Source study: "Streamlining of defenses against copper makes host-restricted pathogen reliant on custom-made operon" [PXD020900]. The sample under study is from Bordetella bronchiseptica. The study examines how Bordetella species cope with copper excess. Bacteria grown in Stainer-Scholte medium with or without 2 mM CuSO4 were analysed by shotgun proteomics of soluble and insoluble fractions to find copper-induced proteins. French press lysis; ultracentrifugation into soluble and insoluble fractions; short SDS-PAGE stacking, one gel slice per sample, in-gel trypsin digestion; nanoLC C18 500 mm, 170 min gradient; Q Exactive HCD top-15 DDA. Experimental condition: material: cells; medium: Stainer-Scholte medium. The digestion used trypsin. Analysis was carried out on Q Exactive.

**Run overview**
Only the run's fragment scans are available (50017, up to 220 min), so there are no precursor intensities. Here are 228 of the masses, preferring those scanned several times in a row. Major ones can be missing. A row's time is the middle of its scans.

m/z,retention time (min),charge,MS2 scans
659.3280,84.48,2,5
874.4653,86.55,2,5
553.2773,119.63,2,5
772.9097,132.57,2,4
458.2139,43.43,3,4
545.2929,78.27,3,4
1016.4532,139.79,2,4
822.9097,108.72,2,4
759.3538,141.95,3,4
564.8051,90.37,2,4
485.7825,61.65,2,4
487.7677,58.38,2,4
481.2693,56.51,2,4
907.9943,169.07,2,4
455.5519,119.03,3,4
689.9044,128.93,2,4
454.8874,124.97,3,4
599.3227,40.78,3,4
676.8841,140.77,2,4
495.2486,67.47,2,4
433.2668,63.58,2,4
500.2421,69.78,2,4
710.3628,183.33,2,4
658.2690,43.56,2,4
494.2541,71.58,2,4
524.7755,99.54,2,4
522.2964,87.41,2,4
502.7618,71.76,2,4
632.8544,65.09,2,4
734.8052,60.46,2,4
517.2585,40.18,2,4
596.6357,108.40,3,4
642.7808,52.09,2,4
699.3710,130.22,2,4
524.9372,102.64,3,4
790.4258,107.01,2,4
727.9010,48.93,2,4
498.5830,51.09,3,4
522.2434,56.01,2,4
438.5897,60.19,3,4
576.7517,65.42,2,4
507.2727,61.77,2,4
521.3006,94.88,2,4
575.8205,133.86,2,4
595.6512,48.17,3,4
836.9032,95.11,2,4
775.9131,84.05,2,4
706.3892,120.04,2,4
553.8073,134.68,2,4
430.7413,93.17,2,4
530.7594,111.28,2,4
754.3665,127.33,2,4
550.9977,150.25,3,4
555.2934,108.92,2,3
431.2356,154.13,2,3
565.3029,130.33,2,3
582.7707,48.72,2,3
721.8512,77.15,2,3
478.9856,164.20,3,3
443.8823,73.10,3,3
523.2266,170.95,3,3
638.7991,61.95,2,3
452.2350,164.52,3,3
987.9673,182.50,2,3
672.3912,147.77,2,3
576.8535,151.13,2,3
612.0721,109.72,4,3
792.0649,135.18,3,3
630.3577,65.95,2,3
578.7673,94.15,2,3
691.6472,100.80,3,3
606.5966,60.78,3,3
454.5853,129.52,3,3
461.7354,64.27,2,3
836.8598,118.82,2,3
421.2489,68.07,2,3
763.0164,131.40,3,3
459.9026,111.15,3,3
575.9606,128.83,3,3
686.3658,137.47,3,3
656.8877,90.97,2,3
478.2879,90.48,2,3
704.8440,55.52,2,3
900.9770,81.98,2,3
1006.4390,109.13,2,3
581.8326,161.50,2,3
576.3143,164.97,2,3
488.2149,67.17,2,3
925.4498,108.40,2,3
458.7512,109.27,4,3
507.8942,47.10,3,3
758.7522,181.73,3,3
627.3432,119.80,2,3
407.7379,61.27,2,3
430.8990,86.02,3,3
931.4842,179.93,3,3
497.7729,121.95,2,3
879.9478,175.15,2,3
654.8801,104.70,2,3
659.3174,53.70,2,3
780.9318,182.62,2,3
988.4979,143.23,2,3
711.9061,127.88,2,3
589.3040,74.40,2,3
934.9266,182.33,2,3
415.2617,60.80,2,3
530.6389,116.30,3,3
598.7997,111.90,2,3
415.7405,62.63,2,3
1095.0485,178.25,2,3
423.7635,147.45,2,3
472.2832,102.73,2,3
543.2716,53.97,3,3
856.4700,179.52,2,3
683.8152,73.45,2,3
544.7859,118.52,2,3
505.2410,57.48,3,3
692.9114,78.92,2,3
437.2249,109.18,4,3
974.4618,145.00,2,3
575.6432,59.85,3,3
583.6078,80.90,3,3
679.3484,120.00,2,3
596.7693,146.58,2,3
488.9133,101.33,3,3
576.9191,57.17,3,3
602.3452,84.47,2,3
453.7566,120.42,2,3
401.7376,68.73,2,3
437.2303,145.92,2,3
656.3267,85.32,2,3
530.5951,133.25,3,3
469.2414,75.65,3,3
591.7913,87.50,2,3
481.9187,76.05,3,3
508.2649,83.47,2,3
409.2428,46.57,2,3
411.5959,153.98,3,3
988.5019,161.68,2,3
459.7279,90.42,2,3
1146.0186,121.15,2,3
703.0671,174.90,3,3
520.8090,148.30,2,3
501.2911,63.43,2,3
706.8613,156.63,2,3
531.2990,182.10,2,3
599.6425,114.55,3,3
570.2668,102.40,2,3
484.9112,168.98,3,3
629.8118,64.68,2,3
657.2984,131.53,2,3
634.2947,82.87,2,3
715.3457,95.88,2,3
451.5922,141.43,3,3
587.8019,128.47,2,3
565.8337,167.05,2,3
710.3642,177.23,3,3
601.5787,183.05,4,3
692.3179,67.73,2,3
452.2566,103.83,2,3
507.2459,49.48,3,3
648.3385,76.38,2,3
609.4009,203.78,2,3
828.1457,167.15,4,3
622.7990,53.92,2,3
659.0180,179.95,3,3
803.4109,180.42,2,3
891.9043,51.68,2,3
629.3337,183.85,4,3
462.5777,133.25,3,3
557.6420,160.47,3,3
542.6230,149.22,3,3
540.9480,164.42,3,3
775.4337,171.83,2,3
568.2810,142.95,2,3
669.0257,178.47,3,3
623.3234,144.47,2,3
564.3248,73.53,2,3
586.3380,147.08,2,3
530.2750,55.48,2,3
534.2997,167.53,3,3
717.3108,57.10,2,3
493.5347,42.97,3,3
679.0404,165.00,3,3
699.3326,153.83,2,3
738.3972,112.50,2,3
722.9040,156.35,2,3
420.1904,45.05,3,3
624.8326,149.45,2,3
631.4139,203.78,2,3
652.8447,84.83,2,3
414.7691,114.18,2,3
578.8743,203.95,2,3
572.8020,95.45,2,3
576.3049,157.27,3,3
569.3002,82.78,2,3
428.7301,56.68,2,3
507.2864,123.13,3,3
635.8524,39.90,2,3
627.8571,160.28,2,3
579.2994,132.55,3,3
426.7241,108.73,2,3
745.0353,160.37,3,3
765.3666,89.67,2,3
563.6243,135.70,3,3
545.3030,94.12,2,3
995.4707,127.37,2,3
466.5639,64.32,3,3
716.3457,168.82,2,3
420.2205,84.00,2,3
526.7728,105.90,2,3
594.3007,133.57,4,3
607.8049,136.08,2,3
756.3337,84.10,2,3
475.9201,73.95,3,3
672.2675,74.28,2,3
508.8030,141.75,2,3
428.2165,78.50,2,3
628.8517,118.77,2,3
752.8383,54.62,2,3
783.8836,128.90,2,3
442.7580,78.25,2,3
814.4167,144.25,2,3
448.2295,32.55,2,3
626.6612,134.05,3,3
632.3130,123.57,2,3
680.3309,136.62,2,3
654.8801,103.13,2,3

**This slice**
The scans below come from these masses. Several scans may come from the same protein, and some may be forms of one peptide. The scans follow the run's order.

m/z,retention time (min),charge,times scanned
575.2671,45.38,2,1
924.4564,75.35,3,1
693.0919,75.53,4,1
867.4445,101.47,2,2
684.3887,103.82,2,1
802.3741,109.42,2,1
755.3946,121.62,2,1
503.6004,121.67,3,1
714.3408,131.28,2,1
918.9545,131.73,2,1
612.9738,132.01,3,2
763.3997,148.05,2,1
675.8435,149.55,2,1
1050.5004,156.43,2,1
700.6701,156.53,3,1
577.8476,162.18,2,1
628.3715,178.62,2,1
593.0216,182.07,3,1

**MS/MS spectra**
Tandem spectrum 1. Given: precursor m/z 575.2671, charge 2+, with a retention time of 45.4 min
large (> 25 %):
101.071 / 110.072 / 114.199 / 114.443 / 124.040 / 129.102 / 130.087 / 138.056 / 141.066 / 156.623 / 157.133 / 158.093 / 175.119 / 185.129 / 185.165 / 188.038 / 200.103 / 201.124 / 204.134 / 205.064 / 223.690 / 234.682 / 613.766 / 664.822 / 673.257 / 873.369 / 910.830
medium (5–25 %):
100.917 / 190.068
Ions assigned: no assignments
Leading candidate: unidentified

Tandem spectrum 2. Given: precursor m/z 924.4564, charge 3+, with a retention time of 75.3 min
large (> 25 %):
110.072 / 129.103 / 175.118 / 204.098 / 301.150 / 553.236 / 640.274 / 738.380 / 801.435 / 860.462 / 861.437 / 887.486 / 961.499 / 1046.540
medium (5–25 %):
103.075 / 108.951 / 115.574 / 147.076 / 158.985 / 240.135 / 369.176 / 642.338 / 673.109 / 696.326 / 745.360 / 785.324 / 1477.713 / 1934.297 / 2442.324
Ions assigned: 147.076 is y(1) +Q, 204.098 is y(2) +G, 301.150 is y(3) +P, 738.380 is y(15)^2, 553.236 is b(6), 640.274 is b(7) +S, 696.326 is b(15)^2, 240.135 is int APA, 369.176 is int PAAE, 110.072 is H immonium
Leading candidate: EASGAHSPADTAAKPPSTPAPAAEQKPGQ isolated at M+2
Certainty: 0.90
Also possible: -
Source protein: N-acetyltransferase YedL (L490_1931, A0ABR4RCW5)

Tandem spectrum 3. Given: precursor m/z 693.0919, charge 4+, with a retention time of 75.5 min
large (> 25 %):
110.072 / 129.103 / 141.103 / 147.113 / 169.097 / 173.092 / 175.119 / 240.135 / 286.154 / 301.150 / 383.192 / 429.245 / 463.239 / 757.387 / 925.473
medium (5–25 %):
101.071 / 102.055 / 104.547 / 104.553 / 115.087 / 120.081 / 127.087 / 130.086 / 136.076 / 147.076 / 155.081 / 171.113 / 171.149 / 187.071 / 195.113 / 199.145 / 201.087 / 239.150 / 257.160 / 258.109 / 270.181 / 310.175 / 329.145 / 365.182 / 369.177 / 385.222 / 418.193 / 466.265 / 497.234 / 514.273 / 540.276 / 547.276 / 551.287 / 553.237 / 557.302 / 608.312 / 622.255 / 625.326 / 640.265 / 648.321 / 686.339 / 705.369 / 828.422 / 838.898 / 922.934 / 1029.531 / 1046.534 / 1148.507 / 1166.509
Ions assigned: 147.076 is y(1) +Q, 301.150 is y(3) +PG, 429.245 is y(4) +K, 557.302 is y(5) +Q, 686.339 is y(6) +E, 757.387 is y(7) +A, 828.422 is y(8) +A, 925.473 is y(9) +P, 463.239 is y(9)^2, 547.276 is y(11)^2 +PA, 201.087 is b(2) +EA, 553.237 is b(6), 640.265 is b(7) +S, 1166.509 is b(13), 838.898 is b(18)^2, 922.934 is b(20)^2 +PA, 187.071 is y(2)-NH3, 540.276 is y(5)-NH3, 622.255 is b(7)-H2O, 1148.507 is b(13)-H2O, 102.055 is a(1), 173.092 is a(2), 240.135 is int APA, 329.145 is int AEQ, 369.177 is int PAAE, 383.192 is int PPST, 497.234 is int PAAEQ, 625.326 is int PAAEQK, 101.071 is Q immonium, 110.072 is H immonium
Leading candidate: EASGAHSPADTAAKPPSTPAPAAEQKPGQ
Certainty: 0.90
Also possible: -
Source protein: N-acetyltransferase YedL (L490_1931, A0ABR4RCW5)

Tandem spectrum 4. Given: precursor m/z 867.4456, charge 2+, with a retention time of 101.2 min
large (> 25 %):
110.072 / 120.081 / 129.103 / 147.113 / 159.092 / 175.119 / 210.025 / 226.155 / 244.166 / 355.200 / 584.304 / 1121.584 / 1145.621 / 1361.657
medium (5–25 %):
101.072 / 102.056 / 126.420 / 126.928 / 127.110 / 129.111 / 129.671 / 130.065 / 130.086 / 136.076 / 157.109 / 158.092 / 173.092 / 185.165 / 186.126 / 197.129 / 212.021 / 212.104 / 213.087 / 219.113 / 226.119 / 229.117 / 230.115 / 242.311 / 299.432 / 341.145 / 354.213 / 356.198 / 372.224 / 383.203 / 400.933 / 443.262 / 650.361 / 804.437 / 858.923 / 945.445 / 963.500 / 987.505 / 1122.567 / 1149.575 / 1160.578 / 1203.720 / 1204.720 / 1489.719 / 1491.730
Ions assigned: 147.113 is y(1) +K, 244.166 is y(2) +P, 372.224 is y(3) +Q, 584.304 is y(5) +PD, 383.203 is b(3) +RPE, 650.361 is b(6) +APV, 963.500 is b(9) +QAN, 1149.575 is b(10) +W, 1361.657 is b(12) +PD, 1489.719 is b(13) +Q, 129.103 is y(1)-H2O, 130.086 is y(1)-NH3, 226.155 is y(2)-H2O, 354.213 is y(3)-H2O, 355.200 is y(3)-NH3, 1121.584 is a(10), 341.145 is int PDQ, 101.072 is Q immonium, 102.056 is E immonium, 159.092 is W immonium
Leading candidate: RPEAPVQANWPDQPK isolated at M+1
Certainty: 0.99
Also possible: -
Source protein: Outer membrane efflux protein OprM (oprM_2, A0ABR4RAI7)

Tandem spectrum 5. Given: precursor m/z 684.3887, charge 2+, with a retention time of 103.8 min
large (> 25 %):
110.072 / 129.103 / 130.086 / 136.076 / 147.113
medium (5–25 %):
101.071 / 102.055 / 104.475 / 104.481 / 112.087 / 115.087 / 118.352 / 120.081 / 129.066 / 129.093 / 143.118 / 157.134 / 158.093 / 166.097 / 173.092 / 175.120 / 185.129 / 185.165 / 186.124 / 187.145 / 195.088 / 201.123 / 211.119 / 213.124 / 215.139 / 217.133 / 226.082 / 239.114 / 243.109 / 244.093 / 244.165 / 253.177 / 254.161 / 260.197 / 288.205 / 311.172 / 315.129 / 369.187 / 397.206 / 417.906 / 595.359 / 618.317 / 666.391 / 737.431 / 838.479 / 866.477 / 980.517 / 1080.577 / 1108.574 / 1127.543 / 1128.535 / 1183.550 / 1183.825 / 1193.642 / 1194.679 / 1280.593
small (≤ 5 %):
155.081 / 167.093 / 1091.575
Ions assigned: 147.113 is y(1) +K, 260.197 is y(2) +L, 254.161 is b(2) +RP, 369.187 is b(3) +D, 595.359 is b(5) +IL, 666.391 is b(6) +A, 737.431 is b(7) +A, 866.477 is b(8) +E, 980.517 is b(9) +N, 1108.574 is b(10) +Q, 129.103 is y(1)-H2O, 130.086 is y(1)-NH3, 838.479 is a(8), 1080.577 is a(10), 315.129 is int AEN, 101.071 is Q immonium, 102.055 is E immonium, 112.087 is R-NH3 immonium
Leading candidate: RPDILAAENQLK
Certainty: 0.99
Also possible: -
Source protein: Outer membrane efflux protein OprM (oprM_2, A0ABR4RAI7)

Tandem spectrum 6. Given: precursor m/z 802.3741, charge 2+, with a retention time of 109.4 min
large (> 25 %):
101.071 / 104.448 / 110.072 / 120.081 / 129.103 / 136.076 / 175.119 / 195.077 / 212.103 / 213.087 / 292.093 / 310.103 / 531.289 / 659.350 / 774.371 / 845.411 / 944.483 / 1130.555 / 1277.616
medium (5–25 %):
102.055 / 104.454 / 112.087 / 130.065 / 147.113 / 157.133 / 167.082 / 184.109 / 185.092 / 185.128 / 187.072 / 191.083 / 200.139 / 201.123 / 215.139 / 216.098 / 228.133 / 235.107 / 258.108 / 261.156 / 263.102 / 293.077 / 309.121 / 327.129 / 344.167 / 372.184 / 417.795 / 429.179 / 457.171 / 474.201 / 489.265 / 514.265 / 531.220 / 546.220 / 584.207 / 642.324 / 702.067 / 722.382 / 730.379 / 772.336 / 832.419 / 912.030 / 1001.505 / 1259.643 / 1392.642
Ions assigned: 175.119 is y(1) +R, 531.289 is y(5), 659.350 is y(6) +Q, 774.371 is y(7) +D, 845.411 is y(8) +A, 944.483 is y(9) +V, 1130.555 is y(11) +GE, 1277.616 is y(12) +F, 1392.642 is y(13) +D, 212.103 is b(2) +NP, 327.129 is b(3) +D, 474.201 is b(4) +F, 531.220 is b(5) +G, 514.265 is y(5)-NH3, 642.324 is y(6)-NH3, 195.077 is b(2)-NH3, 309.121 is b(3)-H2O, 310.103 is b(3)-NH3, 457.171 is b(4)-NH3, 184.109 is a(2), 185.092 is int PD-CO, 187.072 is int GE, 213.087 is int PD, 235.107 is int DF-CO, 263.102 is int DF, 546.220 is int PDFGE, 101.071 is Q immonium, 102.055 is E immonium, 112.087 is R-NH3 immonium, 120.081 is F immonium
Leading candidate: NPDFGEVADQPGTTR
Certainty: 0.99
Also possible: -
Source protein: G domain-containing protein (BB4907, A0A0H3LS04)

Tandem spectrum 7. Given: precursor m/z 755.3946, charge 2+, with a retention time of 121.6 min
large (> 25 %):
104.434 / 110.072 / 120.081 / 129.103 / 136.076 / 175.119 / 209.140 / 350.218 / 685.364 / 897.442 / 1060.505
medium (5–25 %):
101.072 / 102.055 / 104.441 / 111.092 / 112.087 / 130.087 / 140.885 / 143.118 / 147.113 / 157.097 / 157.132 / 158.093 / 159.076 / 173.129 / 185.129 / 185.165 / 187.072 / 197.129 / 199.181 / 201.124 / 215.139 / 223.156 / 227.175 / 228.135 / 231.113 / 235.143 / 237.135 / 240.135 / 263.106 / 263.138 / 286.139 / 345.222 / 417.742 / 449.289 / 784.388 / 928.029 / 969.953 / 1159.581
Ions assigned: 175.119 is y(1) +R, 345.222 is y(3) +LG, 685.364 is y(6) +PNE, 897.442 is y(8) +PD, 1060.505 is y(9) +Y, 1159.581 is y(10) +V, 350.218 is b(3) +LVH, 449.289 is b(4) +V, 158.093 is y(1)-NH3, 185.165 is a(2), 209.140 is int VH-CO, 235.143 is int VY-CO, 237.135 is int VH, 263.138 is int VY, 102.055 is E immonium, 110.072 is H immonium, 112.087 is R-NH3 immonium, 136.076 is Y immonium
Leading candidate: LVHVYPDPNELGR isolated at M+1
Certainty: 0.99
Also possible: -
Source protein: Thiamine pyrophosphate enzyme, N-terminal TPP binding domain protein (L490_2452, A0ABR4RIT9)

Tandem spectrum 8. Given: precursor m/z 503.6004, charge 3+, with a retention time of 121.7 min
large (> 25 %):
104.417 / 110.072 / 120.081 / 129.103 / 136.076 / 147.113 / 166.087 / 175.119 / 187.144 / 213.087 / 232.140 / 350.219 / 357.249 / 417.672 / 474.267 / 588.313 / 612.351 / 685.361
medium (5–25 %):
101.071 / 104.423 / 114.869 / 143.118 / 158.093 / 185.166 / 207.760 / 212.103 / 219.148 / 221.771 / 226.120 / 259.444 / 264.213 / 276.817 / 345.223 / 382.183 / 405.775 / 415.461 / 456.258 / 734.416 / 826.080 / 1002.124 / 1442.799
Ions assigned: 175.119 is y(1) +R, 232.140 is y(2) +G, 345.223 is y(3) +L, 474.267 is y(4) +E, 588.313 is y(5) +N, 685.361 is y(6) +P, 350.219 is b(3) +LVH, 612.351 is b(5) +VY, 158.093 is y(1)-NH3, 456.258 is y(4)-H2O, 185.166 is a(2), 110.072 is H immonium, 136.076 is Y immonium
Leading candidate: LVHVYPDPNELGR
Certainty: 0.99
Also possible: -
Source protein: Thiamine pyrophosphate enzyme, N-terminal TPP binding domain protein (L490_2452, A0ABR4RIT9)

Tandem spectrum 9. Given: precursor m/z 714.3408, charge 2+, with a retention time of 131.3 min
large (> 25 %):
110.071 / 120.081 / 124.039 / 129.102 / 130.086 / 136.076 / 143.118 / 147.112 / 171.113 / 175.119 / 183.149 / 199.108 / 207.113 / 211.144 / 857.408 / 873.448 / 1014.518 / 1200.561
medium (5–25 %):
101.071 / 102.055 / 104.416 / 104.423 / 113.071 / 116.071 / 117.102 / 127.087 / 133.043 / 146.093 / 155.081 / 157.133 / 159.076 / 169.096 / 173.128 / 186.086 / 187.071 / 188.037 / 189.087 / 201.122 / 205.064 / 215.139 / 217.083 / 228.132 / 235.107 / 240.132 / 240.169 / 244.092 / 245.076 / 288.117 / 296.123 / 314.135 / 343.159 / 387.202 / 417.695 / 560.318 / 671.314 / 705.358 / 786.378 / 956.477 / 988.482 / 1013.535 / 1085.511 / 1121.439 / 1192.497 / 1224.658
Ions assigned: 175.119 is y(1) +R, 786.378 is y(6), 857.408 is y(7) +A, 956.477 is y(8) +V, 1085.511 is y(9) +E, 1200.561 is y(10) +D, 228.132 is b(2) +VQ, 343.159 is b(3) +D, 101.071 is Q immonium, 102.055 is E immonium, 120.081 is F immonium, 136.076 is Y immonium
Leading candidate: VQDEVAATYFER
Certainty: 0.99
Also possible: -
Source protein: N-acetyltransferase YedL (L490_1931, A0ABR4RCW5)

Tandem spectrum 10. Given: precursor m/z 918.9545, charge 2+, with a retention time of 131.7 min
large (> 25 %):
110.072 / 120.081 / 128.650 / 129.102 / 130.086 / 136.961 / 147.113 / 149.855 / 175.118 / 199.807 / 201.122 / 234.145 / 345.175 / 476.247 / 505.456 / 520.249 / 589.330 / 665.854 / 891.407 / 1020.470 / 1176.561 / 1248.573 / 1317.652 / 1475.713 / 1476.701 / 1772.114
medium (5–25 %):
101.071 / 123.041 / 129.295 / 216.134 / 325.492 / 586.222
Ions assigned: 147.113 is y(1) +K, 234.145 is y(2) +S, 476.247 is y(4) +NQ, 589.330 is y(5) +L, 1317.652 is y(13), 520.249 is b(4), 1020.470 is b(10), 1248.573 is b(12) +LD, 1475.713 is b(14) +LN, 129.102 is y(1)-H2O, 130.086 is y(1)-NH3, 216.134 is y(2)-H2O, 345.175 is y(3)-NH3, 101.071 is Q immonium, 120.081 is F immonium
Leading candidate: TRFDGGVASELDLNQSK
Certainty: 0.90
Also possible: -
Source protein: Outer membrane efflux protein OprM (oprM_2, A0ABR4RAI7)

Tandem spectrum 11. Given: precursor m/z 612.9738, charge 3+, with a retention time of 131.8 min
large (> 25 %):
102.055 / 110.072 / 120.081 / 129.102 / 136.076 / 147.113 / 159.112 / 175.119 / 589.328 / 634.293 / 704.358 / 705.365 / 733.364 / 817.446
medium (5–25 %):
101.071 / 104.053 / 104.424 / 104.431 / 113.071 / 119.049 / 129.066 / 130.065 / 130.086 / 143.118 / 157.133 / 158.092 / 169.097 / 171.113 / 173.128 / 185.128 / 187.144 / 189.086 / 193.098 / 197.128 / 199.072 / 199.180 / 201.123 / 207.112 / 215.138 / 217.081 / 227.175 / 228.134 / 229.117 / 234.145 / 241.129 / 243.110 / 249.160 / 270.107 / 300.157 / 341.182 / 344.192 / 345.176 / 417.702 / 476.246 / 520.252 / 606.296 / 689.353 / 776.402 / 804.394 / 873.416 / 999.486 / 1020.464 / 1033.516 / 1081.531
The same neutral mass as scan 10, at another charge and at about the same time. Recurring here: scan 10's b(4), b(10), y(1), y(2), y(4) and y(5).
Ions assigned: 147.113 is y(1) +K, 234.145 is y(2) +S, 476.246 is y(4) +NQ, 589.328 is y(5) +L, 704.358 is y(6) +D, 817.446 is y(7) +L, 1033.516 is y(9) +SE, 520.252 is b(4), 634.293 is b(6) +GG, 733.364 is b(7) +V, 804.394 is b(8) +A, 1020.464 is b(10) +SE, 129.102 is y(1)-H2O, 130.086 is y(1)-NH3, 344.192 is y(3)-H2O, 345.176 is y(3)-NH3, 241.129 is b(2)-NH3, 873.416 is b(9)-H2O, 606.296 is a(6), 705.365 is a(7), 776.402 is a(8), 228.134 is int GVA, 101.071 is Q immonium, 102.055 is E immonium, 120.081 is F immonium
Leading candidate: TRFDGGVASELDLNQSK
Certainty: 0.99
Also possible: -
Source protein: Outer membrane efflux protein OprM (oprM_2, A0ABR4RAI7)

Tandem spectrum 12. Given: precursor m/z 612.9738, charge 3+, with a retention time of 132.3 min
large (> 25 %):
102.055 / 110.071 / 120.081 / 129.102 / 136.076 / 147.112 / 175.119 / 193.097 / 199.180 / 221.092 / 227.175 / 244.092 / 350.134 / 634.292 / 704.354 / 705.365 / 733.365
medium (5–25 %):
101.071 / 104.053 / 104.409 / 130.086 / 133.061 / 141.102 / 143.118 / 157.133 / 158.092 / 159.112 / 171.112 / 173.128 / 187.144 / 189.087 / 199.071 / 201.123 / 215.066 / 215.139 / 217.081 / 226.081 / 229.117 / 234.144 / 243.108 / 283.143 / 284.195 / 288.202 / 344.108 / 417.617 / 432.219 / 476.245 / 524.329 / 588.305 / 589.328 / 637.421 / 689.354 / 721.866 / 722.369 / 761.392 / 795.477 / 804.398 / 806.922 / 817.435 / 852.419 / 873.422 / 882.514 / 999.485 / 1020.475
The same precursor as scan 11. The peaks in common include that scan's b(8), b(10), y(1), y(2), y(4), y(5), y(6) and y(7).
Ions assigned: 147.112 is y(1) +K, 234.144 is y(2) +S, 476.245 is y(4) +NQ, 589.328 is y(5) +L, 704.354 is y(6) +D, 817.435 is y(7) +L, 634.292 is b(6), 733.365 is b(7) +V, 804.398 is b(8) +A, 1020.475 is b(10) +SE, 129.102 is y(1)-H2O, 130.086 is y(1)-NH3, 873.422 is b(9)-H2O, 705.365 is a(7), 101.071 is Q immonium, 102.055 is E immonium, 120.081 is F immonium
Leading candidate: TRFDGGVASELDLNQSK
Certainty: 0.99
Also possible: -
Source protein: Outer membrane efflux protein OprM (oprM_2, A0ABR4RAI7)

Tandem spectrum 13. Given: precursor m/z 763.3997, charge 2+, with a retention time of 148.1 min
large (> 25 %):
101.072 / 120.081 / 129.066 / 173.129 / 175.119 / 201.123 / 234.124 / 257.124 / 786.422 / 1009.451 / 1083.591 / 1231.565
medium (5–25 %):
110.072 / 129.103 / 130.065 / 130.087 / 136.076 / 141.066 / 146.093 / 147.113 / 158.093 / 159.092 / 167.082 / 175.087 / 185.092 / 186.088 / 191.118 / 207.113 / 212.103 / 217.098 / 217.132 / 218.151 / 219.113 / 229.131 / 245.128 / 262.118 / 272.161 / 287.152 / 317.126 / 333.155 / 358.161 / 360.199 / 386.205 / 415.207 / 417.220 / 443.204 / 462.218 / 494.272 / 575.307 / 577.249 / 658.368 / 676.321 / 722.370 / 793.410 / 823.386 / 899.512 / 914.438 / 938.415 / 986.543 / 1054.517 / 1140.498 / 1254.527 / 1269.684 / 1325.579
Ions assigned: 175.119 is y(1) +R, 360.199 is y(3) +GQ, 658.368 is y(6) +GIQ, 786.422 is y(8) +GA, 899.512 is y(9) +I, 986.543 is y(10) +S, 1083.591 is y(11) +P, 1269.684 is y(12) +W, 129.066 is b(2) +GA, 257.124 is b(3) +Q, 443.204 is b(4) +W, 158.093 is y(1)-NH3, 722.370 is b(7)-H2O, 101.072 is a(2), 229.131 is a(3), 415.207 is a(4), 186.088 is int GAG, 159.092 is W immonium
Leading candidate: GAQWPSIGAGIQGQR
Certainty: 0.99
Also possible: -
Source protein: Outer membrane efflux protein OprM (oprM_2, A0ABR4RAI7)
Further peaks fit a co-eluting peptide: TVANMADFVC(cam)GANR, charge 2, m/z 763.34; its peaks: 201.123 is b(2), 272.161 is b(3), 386.205 is b(4), 417.220 is y(4), 577.249 is y(5), 676.321 is y(6), 823.386 is y(7), 938.415 is y(8), 1009.451 is y(9), 1140.498 is y(10), 1325.579 is y(12)

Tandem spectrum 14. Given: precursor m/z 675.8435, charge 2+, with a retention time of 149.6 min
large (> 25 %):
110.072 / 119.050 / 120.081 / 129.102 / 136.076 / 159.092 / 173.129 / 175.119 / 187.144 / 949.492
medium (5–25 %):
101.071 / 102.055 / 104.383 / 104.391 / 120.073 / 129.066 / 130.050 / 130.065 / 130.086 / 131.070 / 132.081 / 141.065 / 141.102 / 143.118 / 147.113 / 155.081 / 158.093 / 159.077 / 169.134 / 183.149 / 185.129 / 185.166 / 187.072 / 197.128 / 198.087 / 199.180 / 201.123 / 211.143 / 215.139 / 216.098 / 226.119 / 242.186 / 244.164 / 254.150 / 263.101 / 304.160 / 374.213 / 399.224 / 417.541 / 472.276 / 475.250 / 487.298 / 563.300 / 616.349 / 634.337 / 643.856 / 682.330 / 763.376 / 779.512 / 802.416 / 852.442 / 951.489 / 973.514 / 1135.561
Ions assigned: 175.119 is y(1) +R, 682.330 is y(5), 852.442 is y(7) +GI, 949.492 is y(8) +P, 475.250 is y(8)^2, 1135.561 is y(10) +GE, 215.139 is b(2) +LT, 158.093 is y(1)-NH3, 197.128 is b(2)-H2O, 254.150 is b(3)-H2O, 187.144 is a(2), 244.164 is a(3), 102.055 is E immonium, 120.081 is F immonium
Leading candidate: LTGEPGIC(cam)FVTR isolated at M+1
Certainty: 0.70
Also possible: -
Source protein: Thiamine pyrophosphate enzyme, N-terminal TPP binding domain protein (L490_2452, A0ABR4RIT9), if the peptide is right

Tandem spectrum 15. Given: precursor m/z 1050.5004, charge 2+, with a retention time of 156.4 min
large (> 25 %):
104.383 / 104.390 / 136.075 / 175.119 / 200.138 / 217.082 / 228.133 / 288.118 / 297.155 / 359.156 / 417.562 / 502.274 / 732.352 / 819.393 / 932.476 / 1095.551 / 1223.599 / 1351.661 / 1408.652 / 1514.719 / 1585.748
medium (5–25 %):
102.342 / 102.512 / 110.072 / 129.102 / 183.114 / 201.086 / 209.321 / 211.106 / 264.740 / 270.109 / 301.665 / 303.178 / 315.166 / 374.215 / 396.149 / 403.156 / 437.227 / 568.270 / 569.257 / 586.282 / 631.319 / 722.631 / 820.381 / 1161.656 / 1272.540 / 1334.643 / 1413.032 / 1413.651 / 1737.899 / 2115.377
Ions assigned: 175.119 is y(1) +R, 303.178 is y(2) +Q, 374.215 is y(3) +A, 502.274 is y(4) +Q, 631.319 is y(5) +E, 732.352 is y(6) +T, 819.393 is y(7) +S, 932.476 is y(8) +L, 1095.551 is y(9) +Y, 1223.599 is y(10) +Q, 1351.661 is y(11) +Q, 1514.719 is y(12) +Y, 1585.748 is y(13) +A, 228.133 is b(2) +NL, 315.166 is b(3) +S, 586.282 is b(6) +EAA, 1334.643 is y(11)-NH3, 820.381 is y(14)-NH3^2, 211.106 is b(2)-NH3, 297.155 is b(3)-H2O, 568.270 is b(6)-H2O, 569.257 is b(6)-NH3, 200.138 is a(2), 201.086 is int EA, 217.082 is int SE, 270.109 is int SEA-H2O, 288.118 is int SEA, 359.156 is int TEQ, 136.075 is Y immonium
Leading candidate: NLSEAAYQQYLSTEQAQR
Certainty: 0.99
Also possible: -
Source protein: Outer membrane efflux protein OprM (oprM_2, A0ABR4RAI7)

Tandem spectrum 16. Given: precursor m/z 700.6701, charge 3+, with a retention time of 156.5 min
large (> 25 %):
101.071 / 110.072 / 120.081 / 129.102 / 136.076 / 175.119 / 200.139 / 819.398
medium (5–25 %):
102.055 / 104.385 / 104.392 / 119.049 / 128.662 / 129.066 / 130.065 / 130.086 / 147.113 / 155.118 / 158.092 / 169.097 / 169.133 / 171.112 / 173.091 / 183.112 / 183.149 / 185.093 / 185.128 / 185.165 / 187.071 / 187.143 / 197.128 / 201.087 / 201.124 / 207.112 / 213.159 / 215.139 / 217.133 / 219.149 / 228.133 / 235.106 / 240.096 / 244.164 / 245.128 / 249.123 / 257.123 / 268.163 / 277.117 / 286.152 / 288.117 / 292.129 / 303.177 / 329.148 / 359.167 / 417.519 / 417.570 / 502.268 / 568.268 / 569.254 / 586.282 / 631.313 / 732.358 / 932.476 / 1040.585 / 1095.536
Same neutral mass as scan 15, in a different charge state and at about the same time. Recurring here: that scan's y(1), y(2), y(4), y(5), y(6), y(7), y(8) and y(9).
Ions assigned: 175.119 is y(1) +R, 303.177 is y(2) +Q, 502.268 is y(4) +QA, 631.313 is y(5) +E, 732.358 is y(6) +T, 819.398 is y(7) +S, 932.476 is y(8) +L, 1095.536 is y(9) +Y, 228.133 is b(2) +NL, 586.282 is b(6), 158.092 is y(1)-NH3, 286.152 is y(2)-NH3, 568.268 is b(6)-H2O, 569.254 is b(6)-NH3, 200.139 is a(2), 288.117 is int SEA, 101.071 is Q immonium, 102.055 is E immonium, 136.076 is Y immonium
Leading candidate: NLSEAAYQQYLSTEQAQR
Certainty: 0.99
Also possible: -
Source protein: Outer membrane efflux protein OprM (oprM_2, A0ABR4RAI7)

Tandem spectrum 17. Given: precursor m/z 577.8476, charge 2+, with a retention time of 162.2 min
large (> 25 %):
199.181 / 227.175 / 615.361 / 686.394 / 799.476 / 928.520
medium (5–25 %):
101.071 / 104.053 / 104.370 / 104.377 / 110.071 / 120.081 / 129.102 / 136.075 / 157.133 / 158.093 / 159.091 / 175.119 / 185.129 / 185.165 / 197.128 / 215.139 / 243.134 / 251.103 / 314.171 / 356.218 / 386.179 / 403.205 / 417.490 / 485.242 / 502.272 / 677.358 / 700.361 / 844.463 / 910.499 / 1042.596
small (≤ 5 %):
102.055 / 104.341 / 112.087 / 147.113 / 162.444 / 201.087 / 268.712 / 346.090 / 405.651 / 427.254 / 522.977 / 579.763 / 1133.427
Ions assigned: 175.119 is y(1) +R, 403.205 is y(3) +NN, 502.272 is y(4) +V, 615.361 is y(5) +L, 686.394 is y(6) +A, 799.476 is y(7) +L, 928.520 is y(8) +E, 227.175 is b(2) +LI, 356.218 is b(3) +E, 158.093 is y(1)-NH3, 386.179 is y(3)-NH3, 485.242 is y(4)-NH3, 199.181 is a(2), 157.133 is int LA-CO, 185.129 is int LA, 215.139 is int IE-CO, 243.134 is int IE, 314.171 is int ELA, 427.254 is int IELA, 102.055 is E immonium, 112.087 is R-NH3 immonium
Leading candidate: LIELALVNNR
Certainty: 0.99
Also possible: -
Source protein: Outer membrane efflux protein OprM (oprM_2, A0ABR4RAI7)

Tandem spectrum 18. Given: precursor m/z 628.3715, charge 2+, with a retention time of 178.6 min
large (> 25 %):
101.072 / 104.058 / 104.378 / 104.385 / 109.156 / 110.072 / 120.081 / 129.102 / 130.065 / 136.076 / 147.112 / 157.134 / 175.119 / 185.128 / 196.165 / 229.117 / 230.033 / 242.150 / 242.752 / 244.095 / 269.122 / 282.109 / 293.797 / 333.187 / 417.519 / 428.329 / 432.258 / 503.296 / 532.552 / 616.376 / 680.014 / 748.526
Ions assigned: 175.119 is y(1) +R, 333.187 is y(3) +GT, 432.258 is y(4) +V, 503.296 is y(5) +A, 616.376 is y(6) +L, 185.128 is b(2) +IA, 242.150 is b(3) +G, 157.134 is a(2), 244.095 is int GAD
Leading candidate: IAGADLVLAVGTR
Certainty: 0.99
Also possible: -
Source protein: Thiamine pyrophosphate enzyme, N-terminal TPP binding domain protein (L490_2452, A0ABR4RIT9)

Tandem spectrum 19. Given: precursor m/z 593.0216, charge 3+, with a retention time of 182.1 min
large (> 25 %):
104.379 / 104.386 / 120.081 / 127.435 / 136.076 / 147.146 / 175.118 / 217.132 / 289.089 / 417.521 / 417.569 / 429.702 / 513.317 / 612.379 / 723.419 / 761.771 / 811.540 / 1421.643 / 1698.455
Ions assigned: 175.118 is y(1) +R, 513.317 is y(5), 612.379 is y(6) +V, 723.419 is b(6), 120.081 is F immonium
Leading candidate: RPILNEPFVVVAPAVR
Certainty: 0.90
Also possible: -
Source protein: LysR substrate-binding domain protein (L490_4942, A0ABR4RF47)

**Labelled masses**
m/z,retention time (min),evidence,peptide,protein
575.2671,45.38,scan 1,unlabelled,-
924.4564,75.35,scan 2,EASGAHSPADTAAKPPSTPAPAAEQKPGQ isolated at M+2,N-acetyltransferase YedL (A0ABR4RCW5)
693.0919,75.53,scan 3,EASGAHSPADTAAKPPSTPAPAAEQKPGQ,N-acetyltransferase YedL (A0ABR4RCW5)
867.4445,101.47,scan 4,RPEAPVQANWPDQPK isolated at M+1,Outer membrane efflux protein OprM (A0ABR4RAI7)
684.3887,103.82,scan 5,RPDILAAENQLK,Outer membrane efflux protein OprM (A0ABR4RAI7)
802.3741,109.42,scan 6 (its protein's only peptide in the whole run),NPDFGEVADQPGTTR,G domain-containing protein (A0A0H3LS04) (rests on one peptide)
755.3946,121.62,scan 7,LVHVYPDPNELGR isolated at M+1,"Thiamine pyrophosphate enzyme, N-terminal TPP binding domain protein (A0ABR4RIT9)"
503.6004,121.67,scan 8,LVHVYPDPNELGR,"Thiamine pyrophosphate enzyme, N-terminal TPP binding domain protein (A0ABR4RIT9)"
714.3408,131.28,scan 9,VQDEVAATYFER,N-acetyltransferase YedL (A0ABR4RCW5)
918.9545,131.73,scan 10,TRFDGGVASELDLNQSK,Outer membrane efflux protein OprM (A0ABR4RAI7)
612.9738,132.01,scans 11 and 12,TRFDGGVASELDLNQSK,Outer membrane efflux protein OprM (A0ABR4RAI7)
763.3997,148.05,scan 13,GAQWPSIGAGIQGQR,Outer membrane efflux protein OprM (A0ABR4RAI7)
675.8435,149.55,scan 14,LTGEPGIC(cam)FVTR isolated at M+1 (uncertain),"Thiamine pyrophosphate enzyme, N-terminal TPP binding domain protein (A0ABR4RIT9), if the peptide is right"
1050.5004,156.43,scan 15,NLSEAAYQQYLSTEQAQR,Outer membrane efflux protein OprM (A0ABR4RAI7)
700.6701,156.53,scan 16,NLSEAAYQQYLSTEQAQR,Outer membrane efflux protein OprM (A0ABR4RAI7)
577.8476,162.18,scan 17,LIELALVNNR,Outer membrane efflux protein OprM (A0ABR4RAI7)
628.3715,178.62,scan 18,IAGADLVLAVGTR,"Thiamine pyrophosphate enzyme, N-terminal TPP binding domain protein (A0ABR4RIT9)"
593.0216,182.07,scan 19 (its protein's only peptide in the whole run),RPILNEPFVVVAPAVR,LysR substrate-binding domain protein (A0ABR4RF47) (rests on one peptide)

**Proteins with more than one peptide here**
- Scans 2, 3 and 9: 2 peptides of N-acetyltransferase YedL (L490_1931, A0ABR4RCW5). These scans cover residues 52-63 and 96-124 of its 124 residues.
- Scans 4, 5, 10, 11, 12, 13, 15, 16 and 17: 6 peptides of Outer membrane efflux protein OprM (oprM_2, A0ABR4RAI7). These scans cover residues 30-44, 89-98, 119-133, 173-190, 233-249 and 313-324 of its 499 residues.
- Scans 7, 8 and 18: 2 peptides of Thiamine pyrophosphate enzyme, N-terminal TPP binding domain protein (L490_2452, A0ABR4RIT9). These scans cover residues 270-282 and 303-315 of its 569 residues. Scan 14 may belong here too.